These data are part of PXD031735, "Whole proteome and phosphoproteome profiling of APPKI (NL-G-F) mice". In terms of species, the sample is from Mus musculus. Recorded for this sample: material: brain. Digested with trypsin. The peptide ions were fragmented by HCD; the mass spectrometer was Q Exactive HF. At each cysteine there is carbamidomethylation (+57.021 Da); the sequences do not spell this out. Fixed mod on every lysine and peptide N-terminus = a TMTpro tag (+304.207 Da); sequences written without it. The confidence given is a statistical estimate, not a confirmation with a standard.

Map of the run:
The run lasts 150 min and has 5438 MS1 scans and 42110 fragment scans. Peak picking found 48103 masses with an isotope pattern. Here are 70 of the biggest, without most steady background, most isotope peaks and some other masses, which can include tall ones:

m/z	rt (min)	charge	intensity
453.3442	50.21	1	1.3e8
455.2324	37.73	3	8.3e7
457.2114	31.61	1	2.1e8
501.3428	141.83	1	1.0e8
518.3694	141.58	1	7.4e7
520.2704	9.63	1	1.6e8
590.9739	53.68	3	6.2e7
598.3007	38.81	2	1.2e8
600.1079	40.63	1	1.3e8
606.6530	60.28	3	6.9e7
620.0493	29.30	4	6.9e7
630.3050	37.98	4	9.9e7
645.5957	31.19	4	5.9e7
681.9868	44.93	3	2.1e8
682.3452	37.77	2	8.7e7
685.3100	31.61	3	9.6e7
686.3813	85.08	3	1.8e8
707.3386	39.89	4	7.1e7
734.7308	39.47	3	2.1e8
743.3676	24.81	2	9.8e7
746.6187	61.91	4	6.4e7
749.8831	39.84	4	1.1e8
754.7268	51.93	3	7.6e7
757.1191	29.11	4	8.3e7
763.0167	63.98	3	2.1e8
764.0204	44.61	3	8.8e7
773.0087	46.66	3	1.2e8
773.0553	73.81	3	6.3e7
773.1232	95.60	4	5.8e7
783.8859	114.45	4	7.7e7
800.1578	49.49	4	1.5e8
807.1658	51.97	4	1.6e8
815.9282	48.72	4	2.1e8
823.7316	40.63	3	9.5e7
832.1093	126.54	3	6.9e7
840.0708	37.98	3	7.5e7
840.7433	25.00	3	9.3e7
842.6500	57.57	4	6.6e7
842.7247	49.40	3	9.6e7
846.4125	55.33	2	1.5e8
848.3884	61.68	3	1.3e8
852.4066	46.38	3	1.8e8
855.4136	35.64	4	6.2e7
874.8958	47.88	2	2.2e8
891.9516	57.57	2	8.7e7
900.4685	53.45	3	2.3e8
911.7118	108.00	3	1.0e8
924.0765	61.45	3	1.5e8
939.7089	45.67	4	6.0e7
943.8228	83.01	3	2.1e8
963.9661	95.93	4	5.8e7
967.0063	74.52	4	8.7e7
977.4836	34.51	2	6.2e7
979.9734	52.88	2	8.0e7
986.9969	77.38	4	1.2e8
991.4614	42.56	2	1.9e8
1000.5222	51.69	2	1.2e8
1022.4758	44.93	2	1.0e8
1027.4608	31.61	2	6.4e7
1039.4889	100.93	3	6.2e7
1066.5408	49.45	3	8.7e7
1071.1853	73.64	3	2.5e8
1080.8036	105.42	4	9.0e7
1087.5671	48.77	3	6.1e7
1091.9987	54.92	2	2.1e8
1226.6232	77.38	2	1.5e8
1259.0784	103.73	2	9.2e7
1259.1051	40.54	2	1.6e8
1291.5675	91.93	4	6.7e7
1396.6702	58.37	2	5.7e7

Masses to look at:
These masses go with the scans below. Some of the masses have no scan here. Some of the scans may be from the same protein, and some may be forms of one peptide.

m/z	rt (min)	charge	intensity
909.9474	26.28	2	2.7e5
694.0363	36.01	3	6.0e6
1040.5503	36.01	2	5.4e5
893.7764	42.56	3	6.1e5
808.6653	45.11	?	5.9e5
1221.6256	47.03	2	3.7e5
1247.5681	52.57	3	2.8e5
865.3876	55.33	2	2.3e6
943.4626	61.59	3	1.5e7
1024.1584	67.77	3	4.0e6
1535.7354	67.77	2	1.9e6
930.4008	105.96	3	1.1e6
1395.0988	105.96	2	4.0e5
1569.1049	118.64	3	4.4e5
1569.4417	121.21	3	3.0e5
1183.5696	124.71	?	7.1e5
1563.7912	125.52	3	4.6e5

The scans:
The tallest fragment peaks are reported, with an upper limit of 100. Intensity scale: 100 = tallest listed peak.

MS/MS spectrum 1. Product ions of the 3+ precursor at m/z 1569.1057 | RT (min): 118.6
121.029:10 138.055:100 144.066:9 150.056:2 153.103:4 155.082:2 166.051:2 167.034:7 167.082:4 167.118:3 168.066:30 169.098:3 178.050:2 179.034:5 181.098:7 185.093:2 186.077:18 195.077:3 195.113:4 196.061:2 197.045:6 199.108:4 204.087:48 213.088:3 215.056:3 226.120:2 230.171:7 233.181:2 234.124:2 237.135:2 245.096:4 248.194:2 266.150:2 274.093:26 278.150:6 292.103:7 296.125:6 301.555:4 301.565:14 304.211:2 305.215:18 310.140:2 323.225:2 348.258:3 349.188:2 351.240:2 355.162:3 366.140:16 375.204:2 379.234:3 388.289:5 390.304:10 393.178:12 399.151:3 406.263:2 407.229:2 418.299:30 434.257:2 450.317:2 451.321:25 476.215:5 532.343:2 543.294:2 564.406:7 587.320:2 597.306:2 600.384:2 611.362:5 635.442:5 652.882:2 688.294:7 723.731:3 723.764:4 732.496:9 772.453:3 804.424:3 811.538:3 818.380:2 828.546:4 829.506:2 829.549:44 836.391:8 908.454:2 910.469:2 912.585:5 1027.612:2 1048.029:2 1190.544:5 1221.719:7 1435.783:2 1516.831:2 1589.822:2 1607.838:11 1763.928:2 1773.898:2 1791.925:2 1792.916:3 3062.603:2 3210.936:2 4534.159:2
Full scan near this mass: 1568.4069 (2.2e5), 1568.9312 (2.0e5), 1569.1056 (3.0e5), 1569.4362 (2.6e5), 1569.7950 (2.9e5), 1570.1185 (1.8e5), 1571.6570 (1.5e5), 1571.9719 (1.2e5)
Match: IPQEPRPSPEGDPSPPPPPTPM(ox)SALVPDT(ph)PPDT(ph)PPALK with an M+1 precursor 0.45; IPQEPRPSPEGDPSPPPPPT(ph)PM(ox)SALVPDTPPDT(ph)PPALK with an M+1 precursor 0.25; IPQEPRPSPEGDPSPPPPPTPM(ox)S(ph)ALVPDTPPDT(ph)PPALK with an M+1 precursor 0.10; IPQEPRPSPEGDPS(ph)PPPPPTPM(ox)SALVPDTPPDT(ph)PPALK with an M+1 precursor 0.05
From: MAP7 domain-containing protein 1 (Map7d1, A2AJI0)
Assigned peaks, taking the likeliest candidate: [(451.321, "y1 +K"), (564.406, "y2 +L"), (635.442, "y3 +A"), (732.496, "y4 +P"), (829.549, "y5 +P"), (418.299, "b1 +I"), (772.453, "b4 +PQE"), (1435.783, "b10"), (1607.838, "b12 +GD"), (804.424, "b12(2+)"), (1791.925, "b14 +PS"), (912.585, "y6-H3PO4"), (1027.612, "y7-H3PO4"), (1221.719, "y9-H3PO4"), (611.362, "y9-H3PO4(2+)"), (1589.822, "b12-H2O"), (1773.898, "b14-H2O"), (390.304, "a1"), (1763.928, "a14"), (266.150, "PPA internal"), (310.140, "PPD internal"), (355.162, "PQE internal"), (379.234, "PPAL internal"), (399.151, "PEGD internal"), (587.320, "PPPPPT internal"), (305.215, "intact tag"), (1792.916, "b14 iso1")]

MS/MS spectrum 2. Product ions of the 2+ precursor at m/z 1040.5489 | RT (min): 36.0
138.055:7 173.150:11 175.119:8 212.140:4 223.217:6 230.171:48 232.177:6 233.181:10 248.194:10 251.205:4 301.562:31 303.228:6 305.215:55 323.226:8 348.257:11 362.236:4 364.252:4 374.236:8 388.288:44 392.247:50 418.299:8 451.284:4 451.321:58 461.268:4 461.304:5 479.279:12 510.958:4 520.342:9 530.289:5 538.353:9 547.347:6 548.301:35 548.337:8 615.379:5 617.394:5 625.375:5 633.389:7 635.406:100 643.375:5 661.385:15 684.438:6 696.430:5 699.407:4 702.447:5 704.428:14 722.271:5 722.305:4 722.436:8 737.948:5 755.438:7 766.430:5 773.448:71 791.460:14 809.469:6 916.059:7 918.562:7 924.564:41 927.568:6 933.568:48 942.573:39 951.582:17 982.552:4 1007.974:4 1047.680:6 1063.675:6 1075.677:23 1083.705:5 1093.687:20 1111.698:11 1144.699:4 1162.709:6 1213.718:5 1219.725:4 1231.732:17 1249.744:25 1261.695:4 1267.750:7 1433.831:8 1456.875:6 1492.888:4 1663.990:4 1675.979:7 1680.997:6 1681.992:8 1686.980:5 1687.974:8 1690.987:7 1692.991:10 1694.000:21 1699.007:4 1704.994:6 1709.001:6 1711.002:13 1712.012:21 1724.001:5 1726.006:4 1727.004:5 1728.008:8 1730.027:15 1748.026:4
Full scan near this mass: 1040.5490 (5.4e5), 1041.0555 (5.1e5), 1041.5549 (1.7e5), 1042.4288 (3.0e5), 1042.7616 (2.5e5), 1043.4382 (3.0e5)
Match: SSS(ph)LKS(ph)SPSK 0.45; SSS(ph)LKSS(ph)PSK 0.45; SSSLKS(ph)S(ph)PSK 0.10
From: Phosphatidylinositol 4-phosphate 5-kinase type-1 gamma (Pip5k1c, O70161)
Assigned peaks, taking the likeliest candidate: [(451.321, "y1 +K"), (538.353, "y2 +S"), (635.406, "y3 +P"), (722.436, "y4 +S"), (392.247, "b1 +S"), (479.279, "b2 +S"), (520.342, "y2-H2O"), (617.394, "y3-H2O"), (704.428, "y4-H2O"), (791.460, "y5-H3PO4"), (461.268, "b2-H2O"), (548.301, "b3-H3PO4"), (1093.687, "b5-H3PO4"), (547.347, "b5-H3PO4(2+)"), (364.252, "a1"), (451.284, "a2"), (305.215, "intact tag")]

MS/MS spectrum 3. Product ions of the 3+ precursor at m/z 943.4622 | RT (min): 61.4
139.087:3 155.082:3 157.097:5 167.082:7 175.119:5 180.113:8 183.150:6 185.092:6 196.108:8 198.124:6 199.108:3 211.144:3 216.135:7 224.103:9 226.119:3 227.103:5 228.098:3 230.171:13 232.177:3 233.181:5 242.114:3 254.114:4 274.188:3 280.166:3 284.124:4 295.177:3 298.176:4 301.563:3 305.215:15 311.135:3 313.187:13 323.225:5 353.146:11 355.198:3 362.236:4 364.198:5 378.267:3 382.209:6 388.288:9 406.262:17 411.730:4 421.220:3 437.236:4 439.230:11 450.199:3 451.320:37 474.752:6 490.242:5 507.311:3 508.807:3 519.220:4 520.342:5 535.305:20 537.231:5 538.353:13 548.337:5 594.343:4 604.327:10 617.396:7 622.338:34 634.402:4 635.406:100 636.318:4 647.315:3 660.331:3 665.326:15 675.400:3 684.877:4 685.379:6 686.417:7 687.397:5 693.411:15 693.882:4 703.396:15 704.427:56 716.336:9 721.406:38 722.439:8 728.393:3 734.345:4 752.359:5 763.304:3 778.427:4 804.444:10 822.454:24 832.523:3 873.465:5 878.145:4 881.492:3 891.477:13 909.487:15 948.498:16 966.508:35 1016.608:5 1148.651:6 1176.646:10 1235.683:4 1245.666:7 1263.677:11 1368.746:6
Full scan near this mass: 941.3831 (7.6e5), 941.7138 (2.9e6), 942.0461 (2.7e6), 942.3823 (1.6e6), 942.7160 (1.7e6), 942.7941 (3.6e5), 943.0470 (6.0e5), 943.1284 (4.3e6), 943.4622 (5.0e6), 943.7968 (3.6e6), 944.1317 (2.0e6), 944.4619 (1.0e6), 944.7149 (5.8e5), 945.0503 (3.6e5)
Match: not identified

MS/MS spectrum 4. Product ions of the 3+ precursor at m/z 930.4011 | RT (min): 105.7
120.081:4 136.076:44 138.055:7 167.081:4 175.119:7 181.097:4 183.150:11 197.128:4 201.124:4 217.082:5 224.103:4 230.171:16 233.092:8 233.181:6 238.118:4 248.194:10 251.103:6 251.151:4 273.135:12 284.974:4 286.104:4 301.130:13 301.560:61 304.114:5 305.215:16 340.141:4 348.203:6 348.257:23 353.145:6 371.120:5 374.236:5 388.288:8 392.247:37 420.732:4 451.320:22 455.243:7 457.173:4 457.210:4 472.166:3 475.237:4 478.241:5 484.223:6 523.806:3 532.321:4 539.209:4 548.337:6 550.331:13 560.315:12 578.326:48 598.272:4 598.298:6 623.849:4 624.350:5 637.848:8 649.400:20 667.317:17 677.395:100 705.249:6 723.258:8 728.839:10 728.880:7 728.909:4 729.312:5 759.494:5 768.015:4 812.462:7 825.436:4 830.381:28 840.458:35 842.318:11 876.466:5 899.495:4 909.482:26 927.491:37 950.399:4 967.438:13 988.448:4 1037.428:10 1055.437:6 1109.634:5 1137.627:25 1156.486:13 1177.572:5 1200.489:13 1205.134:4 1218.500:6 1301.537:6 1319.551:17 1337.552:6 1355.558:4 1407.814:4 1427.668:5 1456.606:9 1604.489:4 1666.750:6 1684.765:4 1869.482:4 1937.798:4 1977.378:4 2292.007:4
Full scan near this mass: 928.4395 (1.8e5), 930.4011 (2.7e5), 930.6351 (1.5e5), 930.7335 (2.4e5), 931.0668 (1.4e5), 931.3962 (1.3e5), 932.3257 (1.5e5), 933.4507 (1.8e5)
Match: SWVYSPLHY(ph)SARPAS(ph)DGESDT 0.45; SWVYSPLHY(ph)S(ph)ARPASDGESDT 0.20; SWVYSPLHYS(ph)ARPAS(ph)DGESDT 0.10; SWVYSPLHYSARPAS(ph)DGES(ph)DT 0.05; none of these 0.20
From: Phosphatidylinositol 4-phosphate 5-kinase type-1 gamma (Pip5k1c, O70161), if the peptide is right
Assigned peaks, taking the likeliest candidate: [(392.247, "b1 +S"), (578.326, "b2 +W"), (677.395, "b3 +V"), (840.458, "b4 +Y"), (927.491, "b5 +S"), (1137.627, "b7 +PL"), (637.848, "b8(2+) +H"), (217.082, "y2-H2O"), (304.114, "y3-H2O"), (560.315, "b2-H2O"), (909.482, "b5-H2O"), (550.331, "a2"), (649.400, "a3"), (812.462, "a4"), (899.495, "a5"), (1109.634, "a7"), (348.203, "PLH internal"), (136.076, "immonium Y"), (305.215, "intact tag")]

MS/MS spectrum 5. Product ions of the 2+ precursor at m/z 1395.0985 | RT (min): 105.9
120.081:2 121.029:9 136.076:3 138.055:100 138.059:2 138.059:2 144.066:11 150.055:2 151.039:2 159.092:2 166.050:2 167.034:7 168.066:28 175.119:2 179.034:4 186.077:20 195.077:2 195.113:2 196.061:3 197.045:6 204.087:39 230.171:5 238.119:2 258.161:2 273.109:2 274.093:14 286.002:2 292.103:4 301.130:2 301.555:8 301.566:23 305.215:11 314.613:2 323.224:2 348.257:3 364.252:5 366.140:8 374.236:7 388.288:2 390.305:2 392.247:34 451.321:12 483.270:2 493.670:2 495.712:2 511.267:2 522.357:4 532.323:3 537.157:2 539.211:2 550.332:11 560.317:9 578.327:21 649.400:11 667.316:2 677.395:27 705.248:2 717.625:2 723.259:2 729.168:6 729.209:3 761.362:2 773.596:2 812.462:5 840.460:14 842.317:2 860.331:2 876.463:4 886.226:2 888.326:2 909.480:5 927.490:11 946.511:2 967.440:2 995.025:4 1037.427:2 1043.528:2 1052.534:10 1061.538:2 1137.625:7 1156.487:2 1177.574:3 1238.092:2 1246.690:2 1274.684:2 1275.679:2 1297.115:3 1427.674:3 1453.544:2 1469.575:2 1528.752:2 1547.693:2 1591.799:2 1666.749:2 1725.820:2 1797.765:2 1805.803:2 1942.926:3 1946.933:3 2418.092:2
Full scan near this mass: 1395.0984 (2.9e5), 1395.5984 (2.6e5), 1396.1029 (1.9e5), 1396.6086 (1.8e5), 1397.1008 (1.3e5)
Match: SWVYSPLHYS(ph)ARPASDGES(ph)DT 0.55; SWVYSPLHYSARPAS(ph)DGES(ph)DT 0.40
From: Phosphatidylinositol 4-phosphate 5-kinase type-1 gamma (Pip5k1c, O70161)
Assigned peaks, taking the likeliest candidate: [(392.247, "b1 +S"), (578.327, "b2 +W"), (677.395, "b3 +V"), (840.460, "b4 +Y"), (927.490, "b5 +S"), (1137.625, "b7 +PL"), (1274.684, "b8 +H"), (860.331, "y9-H3PO4"), (560.317, "b2-H2O"), (909.480, "b5-H2O"), (995.025, "b15-H3PO4(2+)"), (1052.534, "b16-H3PO4(2+)"), (364.252, "a1"), (550.332, "a2"), (649.400, "a3"), (812.462, "a4"), (1246.690, "a8"), (511.267, "PLHY internal"), (136.076, "immonium Y"), (159.092, "immonium W"), (305.215, "intact tag"), (1275.679, "b8 iso1")]

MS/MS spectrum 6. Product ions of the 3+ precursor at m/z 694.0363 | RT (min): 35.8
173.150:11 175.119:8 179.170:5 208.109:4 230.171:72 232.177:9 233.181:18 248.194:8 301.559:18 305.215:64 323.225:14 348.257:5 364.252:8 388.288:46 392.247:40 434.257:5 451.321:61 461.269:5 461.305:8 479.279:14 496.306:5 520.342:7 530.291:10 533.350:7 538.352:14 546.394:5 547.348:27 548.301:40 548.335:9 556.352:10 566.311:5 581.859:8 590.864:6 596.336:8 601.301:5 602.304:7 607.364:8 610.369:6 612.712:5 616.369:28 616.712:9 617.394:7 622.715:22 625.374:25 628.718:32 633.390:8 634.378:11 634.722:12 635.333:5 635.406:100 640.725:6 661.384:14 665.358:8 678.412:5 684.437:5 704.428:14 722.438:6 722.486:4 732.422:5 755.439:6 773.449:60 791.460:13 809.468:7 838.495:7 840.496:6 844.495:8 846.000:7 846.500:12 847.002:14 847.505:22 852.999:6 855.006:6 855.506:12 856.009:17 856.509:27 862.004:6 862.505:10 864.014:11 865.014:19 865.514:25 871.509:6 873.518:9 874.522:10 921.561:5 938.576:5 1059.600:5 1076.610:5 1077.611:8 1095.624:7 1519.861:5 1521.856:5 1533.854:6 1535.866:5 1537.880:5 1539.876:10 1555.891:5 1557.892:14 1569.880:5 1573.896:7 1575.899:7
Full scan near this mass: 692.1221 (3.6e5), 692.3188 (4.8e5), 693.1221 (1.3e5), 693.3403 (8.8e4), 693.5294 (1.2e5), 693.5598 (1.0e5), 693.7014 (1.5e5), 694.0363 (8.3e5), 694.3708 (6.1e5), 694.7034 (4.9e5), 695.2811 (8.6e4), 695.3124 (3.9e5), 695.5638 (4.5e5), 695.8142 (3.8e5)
Match: SSS(ph)LKSS(ph)PSK 0.70; SSSLKS(ph)S(ph)PSK 0.20; SSS(ph)LKS(ph)SPSK 0.05
From: Phosphatidylinositol 4-phosphate 5-kinase type-1 gamma (Pip5k1c, O70161)
Assigned peaks, taking the likeliest candidate: [(451.321, "y1 +K"), (538.352, "y2 +S"), (635.406, "y3 +P"), (392.247, "b1 +S"), (479.279, "b2 +S"), (596.336, "b5(2+) +S(ph)LK"), (520.342, "y2-H2O"), (617.394, "y3-H2O"), (704.428, "y4-H3PO4"), (791.460, "y5-H3PO4"), (461.269, "b2-H2O"), (548.301, "b3-H3PO4"), (547.348, "b5-H3PO4(2+)"), (590.864, "b6-H3PO4(2+)"), (364.252, "a1"), (305.215, "intact tag")]

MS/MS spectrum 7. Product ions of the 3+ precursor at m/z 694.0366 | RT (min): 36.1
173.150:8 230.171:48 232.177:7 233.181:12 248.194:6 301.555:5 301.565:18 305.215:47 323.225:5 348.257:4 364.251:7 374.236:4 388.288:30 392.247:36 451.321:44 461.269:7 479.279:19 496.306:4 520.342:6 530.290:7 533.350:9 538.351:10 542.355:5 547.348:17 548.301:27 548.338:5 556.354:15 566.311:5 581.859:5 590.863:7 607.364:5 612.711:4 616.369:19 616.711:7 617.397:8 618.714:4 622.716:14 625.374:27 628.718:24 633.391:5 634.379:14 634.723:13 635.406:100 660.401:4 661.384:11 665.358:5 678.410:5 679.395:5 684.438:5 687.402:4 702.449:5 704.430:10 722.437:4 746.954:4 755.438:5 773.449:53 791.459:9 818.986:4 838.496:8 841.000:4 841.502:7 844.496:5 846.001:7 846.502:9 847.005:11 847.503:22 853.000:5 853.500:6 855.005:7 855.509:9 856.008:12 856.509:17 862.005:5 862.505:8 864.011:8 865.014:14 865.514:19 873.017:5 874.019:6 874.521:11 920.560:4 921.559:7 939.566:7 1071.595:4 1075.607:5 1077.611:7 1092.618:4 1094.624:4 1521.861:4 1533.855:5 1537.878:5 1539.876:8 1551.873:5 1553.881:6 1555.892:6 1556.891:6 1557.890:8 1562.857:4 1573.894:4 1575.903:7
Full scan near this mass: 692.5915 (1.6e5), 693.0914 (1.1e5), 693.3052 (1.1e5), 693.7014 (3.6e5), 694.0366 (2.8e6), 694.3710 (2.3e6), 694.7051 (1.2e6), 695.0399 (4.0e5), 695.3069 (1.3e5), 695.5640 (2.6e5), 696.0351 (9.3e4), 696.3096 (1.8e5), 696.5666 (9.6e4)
Match: SSSLKS(ph)S(ph)PSK 0.95
From: Phosphatidylinositol 4-phosphate 5-kinase type-1 gamma (Pip5k1c, O70161)
Assigned peaks: [(451.321, "y1 +K"), (538.351, "y2 +S"), (635.406, "y3 +P"), (392.247, "b1 +S"), (479.279, "b2 +S"), (566.311, "b3 +S"), (679.395, "b4 +L"), (556.354, "b5(2+) +K"), (520.342, "y2-H2O"), (617.397, "y3-H2O"), (704.430, "y4-H3PO4"), (461.269, "b2-H2O"), (548.301, "b3-H2O"), (547.348, "b5-H2O(2+)"), (590.863, "b6-H3PO4(2+)"), (364.251, "a1"), (305.215, "intact tag")]

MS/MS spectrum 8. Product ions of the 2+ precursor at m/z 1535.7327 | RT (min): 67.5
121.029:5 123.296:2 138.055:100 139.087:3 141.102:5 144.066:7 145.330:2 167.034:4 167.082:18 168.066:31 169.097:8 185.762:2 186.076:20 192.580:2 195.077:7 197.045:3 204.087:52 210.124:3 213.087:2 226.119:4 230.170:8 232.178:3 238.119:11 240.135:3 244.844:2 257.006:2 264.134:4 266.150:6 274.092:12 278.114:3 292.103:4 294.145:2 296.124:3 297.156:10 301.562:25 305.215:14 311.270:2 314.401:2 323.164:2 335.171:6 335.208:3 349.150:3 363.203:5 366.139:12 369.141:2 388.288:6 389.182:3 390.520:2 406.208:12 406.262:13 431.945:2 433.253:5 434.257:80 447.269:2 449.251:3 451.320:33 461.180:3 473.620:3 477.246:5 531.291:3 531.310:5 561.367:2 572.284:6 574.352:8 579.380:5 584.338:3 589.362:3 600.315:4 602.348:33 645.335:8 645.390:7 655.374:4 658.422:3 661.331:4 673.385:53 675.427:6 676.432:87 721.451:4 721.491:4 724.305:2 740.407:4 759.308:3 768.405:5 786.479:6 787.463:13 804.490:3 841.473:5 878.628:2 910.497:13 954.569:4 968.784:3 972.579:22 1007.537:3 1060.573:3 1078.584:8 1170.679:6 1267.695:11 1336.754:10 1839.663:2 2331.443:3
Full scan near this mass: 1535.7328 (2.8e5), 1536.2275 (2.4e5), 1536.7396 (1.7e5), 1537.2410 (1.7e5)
Match: EPAAPAS(ph)PAPS(ph)PVPS(ph)PTPAQPQK 0.85; EPAAPAS(ph)PAPS(ph)PVPSPT(ph)PAQPQK 0.05
From: MAP7 domain-containing protein 1 (Map7d1, A2AJI0)
Assigned peaks, taking the likeliest candidate: [(451.320, "y1 +K"), (579.380, "y2 +Q"), (676.432, "y3 +P"), (804.490, "y4 +Q"), (972.579, "y6 +PA"), (1170.679, "y8 +PT"), (434.257, "b1 +E"), (531.310, "b2 +P"), (602.348, "b3 +A"), (673.385, "b4 +A"), (841.473, "b6 +PA"), (561.367, "y2-H2O"), (658.422, "y3-H2O"), (786.479, "y4-H2O"), (787.463, "y4-NH3"), (1336.754, "y10-H3PO4"), (584.338, "b3-H2O"), (655.374, "b4-H2O"), (910.497, "b7-H3PO4"), (1078.584, "b9-H3PO4"), (406.262, "a1"), (574.352, "a3"), (645.390, "a4"), (141.102, "PA-CO internal"), (169.097, "PA internal"), (226.119, "QP internal"), (240.135, "PAA internal"), (266.150, "PAP internal"), (297.156, "PAQ internal"), (461.180, "PS(ph)PV internal"), (305.215, "intact tag")]

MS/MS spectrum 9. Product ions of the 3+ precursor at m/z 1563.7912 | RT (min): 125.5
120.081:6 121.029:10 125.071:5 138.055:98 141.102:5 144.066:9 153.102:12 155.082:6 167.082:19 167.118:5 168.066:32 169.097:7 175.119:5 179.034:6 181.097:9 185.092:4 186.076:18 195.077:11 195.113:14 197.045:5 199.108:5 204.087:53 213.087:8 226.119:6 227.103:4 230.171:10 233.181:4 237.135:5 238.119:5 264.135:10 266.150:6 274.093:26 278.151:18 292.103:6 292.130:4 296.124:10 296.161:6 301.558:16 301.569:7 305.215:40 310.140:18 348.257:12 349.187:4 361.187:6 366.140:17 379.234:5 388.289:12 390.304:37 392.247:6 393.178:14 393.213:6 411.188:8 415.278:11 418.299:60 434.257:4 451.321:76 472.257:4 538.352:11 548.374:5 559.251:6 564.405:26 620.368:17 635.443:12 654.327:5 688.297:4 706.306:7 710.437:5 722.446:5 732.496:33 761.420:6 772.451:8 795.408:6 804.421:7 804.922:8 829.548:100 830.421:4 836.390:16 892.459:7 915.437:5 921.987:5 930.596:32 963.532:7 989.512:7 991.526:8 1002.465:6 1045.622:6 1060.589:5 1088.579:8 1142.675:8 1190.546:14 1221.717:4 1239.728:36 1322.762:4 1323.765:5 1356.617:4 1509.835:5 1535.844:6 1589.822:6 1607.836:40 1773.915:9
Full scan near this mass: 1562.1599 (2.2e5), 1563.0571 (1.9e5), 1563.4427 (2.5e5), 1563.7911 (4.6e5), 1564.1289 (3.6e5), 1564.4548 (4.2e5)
Match: IPQEPRPSPEGDPS(ph)PPPPPTPMSALVPDT(ph)PPDTPPALK with an M+1 precursor 0.55; IPQEPRPSPEGDPSPPPPPT(ph)PMSALVPDT(ph)PPDTPPALK with an M+1 precursor 0.20; IPQEPRPSPEGDPSPPPPPTPMS(ph)ALVPDT(ph)PPDTPPALK with an M+1 precursor 0.10; none of these 0.15
From: MAP7 domain-containing protein 1 (Map7d1, A2AJI0), if the peptide is right
Assigned peaks, taking the likeliest candidate: [(451.321, "y1 +K"), (564.405, "y2 +L"), (635.443, "y3 +A"), (732.496, "y4 +P"), (829.548, "y5 +P"), (415.278, "y5(2+)"), (930.596, "y6 +T"), (1045.622, "y7 +D"), (1142.675, "y8 +P"), (1239.728, "y9 +P"), (620.368, "y9(2+)"), (418.299, "b1 +I"), (772.451, "b4 +PQE"), (1607.836, "b12"), (804.421, "b12(2+)"), (1221.717, "y9-H2O"), (1322.762, "y10-H3PO4"), (1589.822, "b12-H2O"), (1773.915, "b14-H3PO4"), (390.304, "a1"), (266.150, "PPA internal"), (278.151, "PPT-H2O internal"), (296.161, "PPT internal"), (310.140, "PPD internal"), (379.234, "PPAL internal"), (393.213, "PPPT internal"), (411.188, "PSPE internal"), (305.215, "intact tag"), (804.922, "b12(2+) iso1"), (1323.765, "y10-H3PO4 iso1")]

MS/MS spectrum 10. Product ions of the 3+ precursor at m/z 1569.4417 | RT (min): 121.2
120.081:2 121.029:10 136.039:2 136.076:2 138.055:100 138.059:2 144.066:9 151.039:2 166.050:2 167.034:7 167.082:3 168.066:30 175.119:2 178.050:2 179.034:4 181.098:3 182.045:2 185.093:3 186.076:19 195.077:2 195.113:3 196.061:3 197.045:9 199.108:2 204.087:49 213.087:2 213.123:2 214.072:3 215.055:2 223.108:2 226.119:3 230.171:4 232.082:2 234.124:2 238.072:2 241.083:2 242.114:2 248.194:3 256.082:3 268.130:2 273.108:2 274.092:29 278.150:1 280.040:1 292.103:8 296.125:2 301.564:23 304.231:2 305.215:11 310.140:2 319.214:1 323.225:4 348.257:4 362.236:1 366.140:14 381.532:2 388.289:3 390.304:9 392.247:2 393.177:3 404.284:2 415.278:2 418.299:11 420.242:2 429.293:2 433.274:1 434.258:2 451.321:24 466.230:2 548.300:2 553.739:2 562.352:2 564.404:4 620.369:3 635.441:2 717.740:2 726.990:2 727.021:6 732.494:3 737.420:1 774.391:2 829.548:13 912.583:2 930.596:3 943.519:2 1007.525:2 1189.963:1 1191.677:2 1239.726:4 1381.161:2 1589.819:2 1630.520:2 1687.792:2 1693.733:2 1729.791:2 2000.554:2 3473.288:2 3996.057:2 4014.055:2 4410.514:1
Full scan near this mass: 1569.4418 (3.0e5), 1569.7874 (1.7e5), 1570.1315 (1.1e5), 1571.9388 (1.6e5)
Match: IPQEPRPS(ph)PEGDPSPPPPPTPM(ox)SALVPDT(ph)PPDTPPALK with an M+2 precursor 0.50; IPQEPRPSPEGDPS(ph)PPPPPTPM(ox)SALVPDT(ph)PPDTPPALK with an M+2 precursor 0.10; IPQEPRPS(ph)PEGDPSPPPPPT(ph)PM(ox)SALVPDTPPDTPPALK with an M+2 precursor 0.05; IPQEPRPSPEGDPSPPPPPT(ph)PM(ox)SALVPDT(ph)PPDTPPALK with an M+2 precursor 0.05; none of these 0.30
From: MAP7 domain-containing protein 1 (Map7d1, A2AJI0), if the peptide is right
Assigned peaks, taking the likeliest candidate: [(451.321, "y1 +K"), (564.404, "y2 +L"), (635.441, "y3 +A"), (732.494, "y4 +P"), (829.548, "y5 +P"), (415.278, "y5(2+)"), (930.596, "y6 +T"), (1239.726, "y9 +PPD"), (620.369, "y9(2+)"), (418.299, "b1 +I"), (1687.792, "b12"), (912.583, "y6-H2O"), (1191.677, "b8-H3PO4"), (1589.819, "b12-H3PO4"), (390.304, "a1"), (305.215, "intact tag")]

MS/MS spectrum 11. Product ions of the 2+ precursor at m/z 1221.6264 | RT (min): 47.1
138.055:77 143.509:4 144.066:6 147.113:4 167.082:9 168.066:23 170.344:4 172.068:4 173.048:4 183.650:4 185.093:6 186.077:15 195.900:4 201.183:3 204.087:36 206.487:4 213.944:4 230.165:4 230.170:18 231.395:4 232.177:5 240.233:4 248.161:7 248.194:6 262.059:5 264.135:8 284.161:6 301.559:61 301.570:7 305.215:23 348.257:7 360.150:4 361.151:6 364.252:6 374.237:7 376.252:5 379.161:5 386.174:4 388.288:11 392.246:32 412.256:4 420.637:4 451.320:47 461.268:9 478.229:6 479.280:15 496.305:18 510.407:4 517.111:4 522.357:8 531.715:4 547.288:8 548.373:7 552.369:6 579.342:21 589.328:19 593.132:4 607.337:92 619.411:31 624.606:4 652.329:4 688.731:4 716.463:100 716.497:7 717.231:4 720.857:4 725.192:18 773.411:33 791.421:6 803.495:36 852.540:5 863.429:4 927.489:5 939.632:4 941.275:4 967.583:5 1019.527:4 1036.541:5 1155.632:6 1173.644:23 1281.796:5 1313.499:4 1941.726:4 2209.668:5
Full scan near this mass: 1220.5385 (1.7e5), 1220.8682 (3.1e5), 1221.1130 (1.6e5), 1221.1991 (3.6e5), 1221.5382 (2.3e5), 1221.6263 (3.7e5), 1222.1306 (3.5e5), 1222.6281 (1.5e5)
Match: SSQPSPT(ph)TVPASDSPPAK 0.45; SSQPSPTT(ph)VPASDSPPAK 0.30; SSQPS(ph)PTTVPASDSPPAK 0.20
From: MAP7 domain-containing protein 1 (Map7d1, A2AJI0)
Assigned peaks, taking the likeliest candidate: [(451.320, "y1 +K"), (522.357, "y2 +A"), (619.411, "y3 +P"), (716.463, "y4 +P"), (803.495, "y5 +S"), (1173.644, "y9"), (392.246, "b1 +S"), (479.280, "b2 +S"), (607.337, "b3 +Q"), (791.421, "b5 +PS"), (1155.632, "y9-H2O"), (461.268, "b2-H2O"), (589.328, "b3-H2O"), (773.411, "b5-H2O"), (364.252, "a1"), (579.342, "a3"), (167.082, "PS-H2O internal"), (185.093, "PS internal"), (305.215, "intact tag")]

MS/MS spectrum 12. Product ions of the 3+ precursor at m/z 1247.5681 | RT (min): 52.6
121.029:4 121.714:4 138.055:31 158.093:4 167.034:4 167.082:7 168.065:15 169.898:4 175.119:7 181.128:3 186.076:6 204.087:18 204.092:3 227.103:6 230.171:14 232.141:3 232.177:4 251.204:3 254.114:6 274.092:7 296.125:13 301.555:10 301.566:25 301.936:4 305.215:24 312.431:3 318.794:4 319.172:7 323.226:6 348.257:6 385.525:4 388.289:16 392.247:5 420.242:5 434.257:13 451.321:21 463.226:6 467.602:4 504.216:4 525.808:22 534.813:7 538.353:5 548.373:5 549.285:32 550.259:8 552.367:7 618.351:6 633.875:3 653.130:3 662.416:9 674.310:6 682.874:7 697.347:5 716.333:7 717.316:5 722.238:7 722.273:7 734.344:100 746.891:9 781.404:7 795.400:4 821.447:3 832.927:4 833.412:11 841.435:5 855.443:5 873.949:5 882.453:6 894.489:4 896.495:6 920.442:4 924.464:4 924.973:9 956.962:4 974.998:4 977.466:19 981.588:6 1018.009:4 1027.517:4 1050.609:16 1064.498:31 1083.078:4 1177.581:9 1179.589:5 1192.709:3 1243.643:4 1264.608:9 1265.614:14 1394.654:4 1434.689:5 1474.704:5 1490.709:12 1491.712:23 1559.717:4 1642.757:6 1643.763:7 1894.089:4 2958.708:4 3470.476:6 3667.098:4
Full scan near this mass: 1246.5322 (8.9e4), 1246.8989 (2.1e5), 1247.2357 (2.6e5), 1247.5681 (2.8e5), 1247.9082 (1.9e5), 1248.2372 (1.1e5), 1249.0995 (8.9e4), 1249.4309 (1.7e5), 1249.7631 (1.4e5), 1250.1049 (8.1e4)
Match: EDKS(ph)PSEESTTTTS(ph)PESISGSVPSSGSSGR with an M+2 precursor 0.65; EDKSPS(ph)EESTTTTS(ph)PESISGSVPSSGSSGR with an M+2 precursor 0.10; none of these 0.25
From: UV excision repair protein RAD23 homolog A (Rad23a, P54726), if the peptide is right
Assigned peaks, taking the likeliest candidate: [(175.119, "y1 +R"), (232.141, "y2 +G"), (319.172, "y3 +S"), (463.226, "y5 +GS"), (550.259, "y6 +S"), (734.344, "y8 +PS"), (833.412, "y9 +V"), (920.442, "y10 +S"), (977.466, "y11 +G"), (1064.498, "y12 +S"), (1177.581, "y13 +I"), (1264.608, "y14 +S"), (1490.709, "y16 +PE"), (434.257, "b1 +E"), (549.285, "b2 +D"), (981.588, "b3 +K"), (158.093, "y1-NH3"), (716.333, "y8-H2O"), (717.316, "y8-NH3"), (1050.609, "b4-H3PO4"), (525.808, "b4-H3PO4(2+)"), (746.891, "b8-H3PO4(2+)"), (305.215, "intact tag"), (1265.614, "y14 iso1"), (1491.712, "y16 iso1")]

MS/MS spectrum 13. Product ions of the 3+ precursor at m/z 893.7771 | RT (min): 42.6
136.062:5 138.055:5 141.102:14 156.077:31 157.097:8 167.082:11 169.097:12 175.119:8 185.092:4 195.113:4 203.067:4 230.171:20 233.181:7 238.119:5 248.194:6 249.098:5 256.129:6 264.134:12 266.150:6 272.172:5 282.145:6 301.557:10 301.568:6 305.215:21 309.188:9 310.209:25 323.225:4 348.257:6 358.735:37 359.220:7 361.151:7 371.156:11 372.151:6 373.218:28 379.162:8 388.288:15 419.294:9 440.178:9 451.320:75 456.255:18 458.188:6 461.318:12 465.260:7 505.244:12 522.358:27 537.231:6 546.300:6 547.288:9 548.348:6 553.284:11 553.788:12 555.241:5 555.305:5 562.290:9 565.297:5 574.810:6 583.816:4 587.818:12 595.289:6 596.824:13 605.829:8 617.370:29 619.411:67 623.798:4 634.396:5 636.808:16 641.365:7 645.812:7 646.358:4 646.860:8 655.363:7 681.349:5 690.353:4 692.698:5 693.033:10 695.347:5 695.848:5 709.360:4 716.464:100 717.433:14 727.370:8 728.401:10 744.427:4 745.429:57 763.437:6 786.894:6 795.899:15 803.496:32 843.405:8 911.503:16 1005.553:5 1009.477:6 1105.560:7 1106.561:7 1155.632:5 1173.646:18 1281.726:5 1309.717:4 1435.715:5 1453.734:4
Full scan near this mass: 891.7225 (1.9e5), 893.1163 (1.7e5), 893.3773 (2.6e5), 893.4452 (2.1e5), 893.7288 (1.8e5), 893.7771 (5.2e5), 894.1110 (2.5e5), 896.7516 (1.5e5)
Match: RSS(ph)QPS(ph)PTTVPASDSPPAK with an M+1 precursor 0.85; RS(ph)SQPS(ph)PTTVPASDSPPAK with an M+1 precursor 0.10
From: MAP7 domain-containing protein 1 (Map7d1, A2AJI0)
Assigned peaks, taking the likeliest candidate: [(451.320, "y1 +K"), (522.358, "y2 +A"), (619.411, "y3 +P"), (310.209, "y3(2+)"), (716.464, "y4 +P"), (358.735, "y4(2+)"), (803.496, "y5 +S"), (1005.553, "y7 +SD"), (1173.646, "y9 +PA"), (461.318, "b1 +R"), (548.348, "b2 +S"), (843.405, "b4 +S(ph)Q"), (1155.632, "y9-H2O"), (617.370, "b3-H3PO4"), (309.188, "b3-H3PO4(2+)"), (745.429, "b4-H3PO4"), (373.218, "b4-H3PO4(2+)"), (1009.477, "b6-H3PO4"), (505.244, "b6-H3PO4(2+)"), (141.102, "PA-CO internal"), (157.097, "SP-CO internal"), (167.082, "SP-H2O internal"), (169.097, "PA internal"), (185.092, "SP internal"), (195.113, "PP internal"), (203.067, "SD internal"), (238.119, "PAS-H2O internal"), (256.129, "PAS internal"), (264.134, "SPP-H2O internal"), (266.150, "PPA internal"), (282.145, "SPP internal"), (371.156, "PASD internal"), (458.188, "PASDS internal"), (555.241, "PASDSP internal"), (305.215, "intact tag")]

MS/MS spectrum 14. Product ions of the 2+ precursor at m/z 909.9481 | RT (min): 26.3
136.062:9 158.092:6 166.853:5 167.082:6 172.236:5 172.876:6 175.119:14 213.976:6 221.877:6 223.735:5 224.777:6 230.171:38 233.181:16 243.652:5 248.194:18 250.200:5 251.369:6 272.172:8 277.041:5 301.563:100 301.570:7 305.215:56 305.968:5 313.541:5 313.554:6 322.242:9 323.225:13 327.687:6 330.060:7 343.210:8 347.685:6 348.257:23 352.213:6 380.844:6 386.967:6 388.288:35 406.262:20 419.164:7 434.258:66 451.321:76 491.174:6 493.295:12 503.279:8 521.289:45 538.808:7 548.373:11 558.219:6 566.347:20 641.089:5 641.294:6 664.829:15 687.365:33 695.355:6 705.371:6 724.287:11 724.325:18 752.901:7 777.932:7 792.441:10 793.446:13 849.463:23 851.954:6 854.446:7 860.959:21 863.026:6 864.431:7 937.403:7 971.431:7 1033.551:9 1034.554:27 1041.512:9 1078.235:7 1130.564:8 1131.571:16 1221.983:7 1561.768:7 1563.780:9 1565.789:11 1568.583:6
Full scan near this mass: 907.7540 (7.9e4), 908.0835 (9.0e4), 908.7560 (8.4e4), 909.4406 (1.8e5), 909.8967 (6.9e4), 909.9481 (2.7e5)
Match: ESPS(ph)PSGPEDK with an M+1 precursor 0.80; ESPSPS(ph)GPEDK with an M+1 precursor 0.10
From: MAP7 domain-containing protein 1 (Map7d1, A2AJI0)
Assigned peaks, taking the likeliest candidate: [(451.321, "y1 +K"), (566.347, "y2 +D"), (792.441, "y4 +PE"), (849.463, "y5 +G"), (1033.551, "y7 +PS"), (434.258, "b1 +E"), (521.289, "b2 +S"), (503.279, "b2-H2O"), (687.365, "b4-H3PO4"), (406.262, "a1"), (493.295, "a2"), (305.215, "intact tag"), (793.446, "y4 iso1"), (1034.554, "y7 iso1")]

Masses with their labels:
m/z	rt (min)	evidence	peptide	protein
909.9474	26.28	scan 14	ESPS(ph)PSGPEDK with an M+1 precursor (site uncertain)	Map7d1
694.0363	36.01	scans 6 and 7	SSSLKS(ph)S(ph)PSK	Pip5k1c
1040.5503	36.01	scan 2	SSS(ph)LKS(ph)SPSK (site uncertain)	Pip5k1c
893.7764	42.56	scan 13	RSS(ph)QPS(ph)PTTVPASDSPPAK with an M+1 precursor (site uncertain)	Map7d1
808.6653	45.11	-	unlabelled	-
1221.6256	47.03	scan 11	SSQPSPT(ph)TVPASDSPPAK (site uncertain)	Map7d1
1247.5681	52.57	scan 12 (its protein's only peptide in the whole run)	EDKS(ph)PSEESTTTTS(ph)PESISGSVPSSGSSGR with an M+2 precursor (uncertain)	Rad23a, if the peptide is right (rests on one peptide)
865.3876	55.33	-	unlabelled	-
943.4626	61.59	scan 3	unlabelled	-
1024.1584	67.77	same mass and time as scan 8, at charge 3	EPAAPAS(ph)PAPS(ph)PVPS(ph)PTPAQPQK (site uncertain)	Map7d1
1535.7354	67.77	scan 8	EPAAPAS(ph)PAPS(ph)PVPS(ph)PTPAQPQK (site uncertain)	Map7d1
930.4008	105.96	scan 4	SWVYSPLHY(ph)SARPAS(ph)DGESDT (only a guess)	Pip5k1c, if the peptide is right
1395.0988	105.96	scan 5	SWVYSPLHYS(ph)ARPASDGES(ph)DT (site uncertain)	Pip5k1c
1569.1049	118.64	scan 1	IPQEPRPSPEGDPSPPPPPTPM(ox)SALVPDT(ph)PPDT(ph)PPALK with an M+1 precursor (site uncertain)	Map7d1
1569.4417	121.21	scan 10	IPQEPRPS(ph)PEGDPSPPPPPTPM(ox)SALVPDT(ph)PPDTPPALK with an M+2 precursor (uncertain)	Map7d1, if the peptide is right
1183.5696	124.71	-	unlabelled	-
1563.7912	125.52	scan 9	IPQEPRPSPEGDPS(ph)PPPPPTPMSALVPDT(ph)PPDTPPALK with an M+1 precursor (uncertain)	Map7d1, if the peptide is right

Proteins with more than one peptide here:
- Scans 1, 8, 11, 13 and 14: 5 peptides of MAP7 domain-containing protein 1 (Map7d1, A2AJI0). These scans cover residues 21-58, 113-131, 516-526 and 538-560 of its 846 residues. Scans 9 and 10 may belong here too.
- Scans 2, 5, 6 and 7: 2 peptides of Phosphatidylinositol 4-phosphate 5-kinase type-1 gamma (Pip5k1c, O70161). These scans cover residues 447-456 and 641-661 of its 661 residues. Scan 4 may belong here too.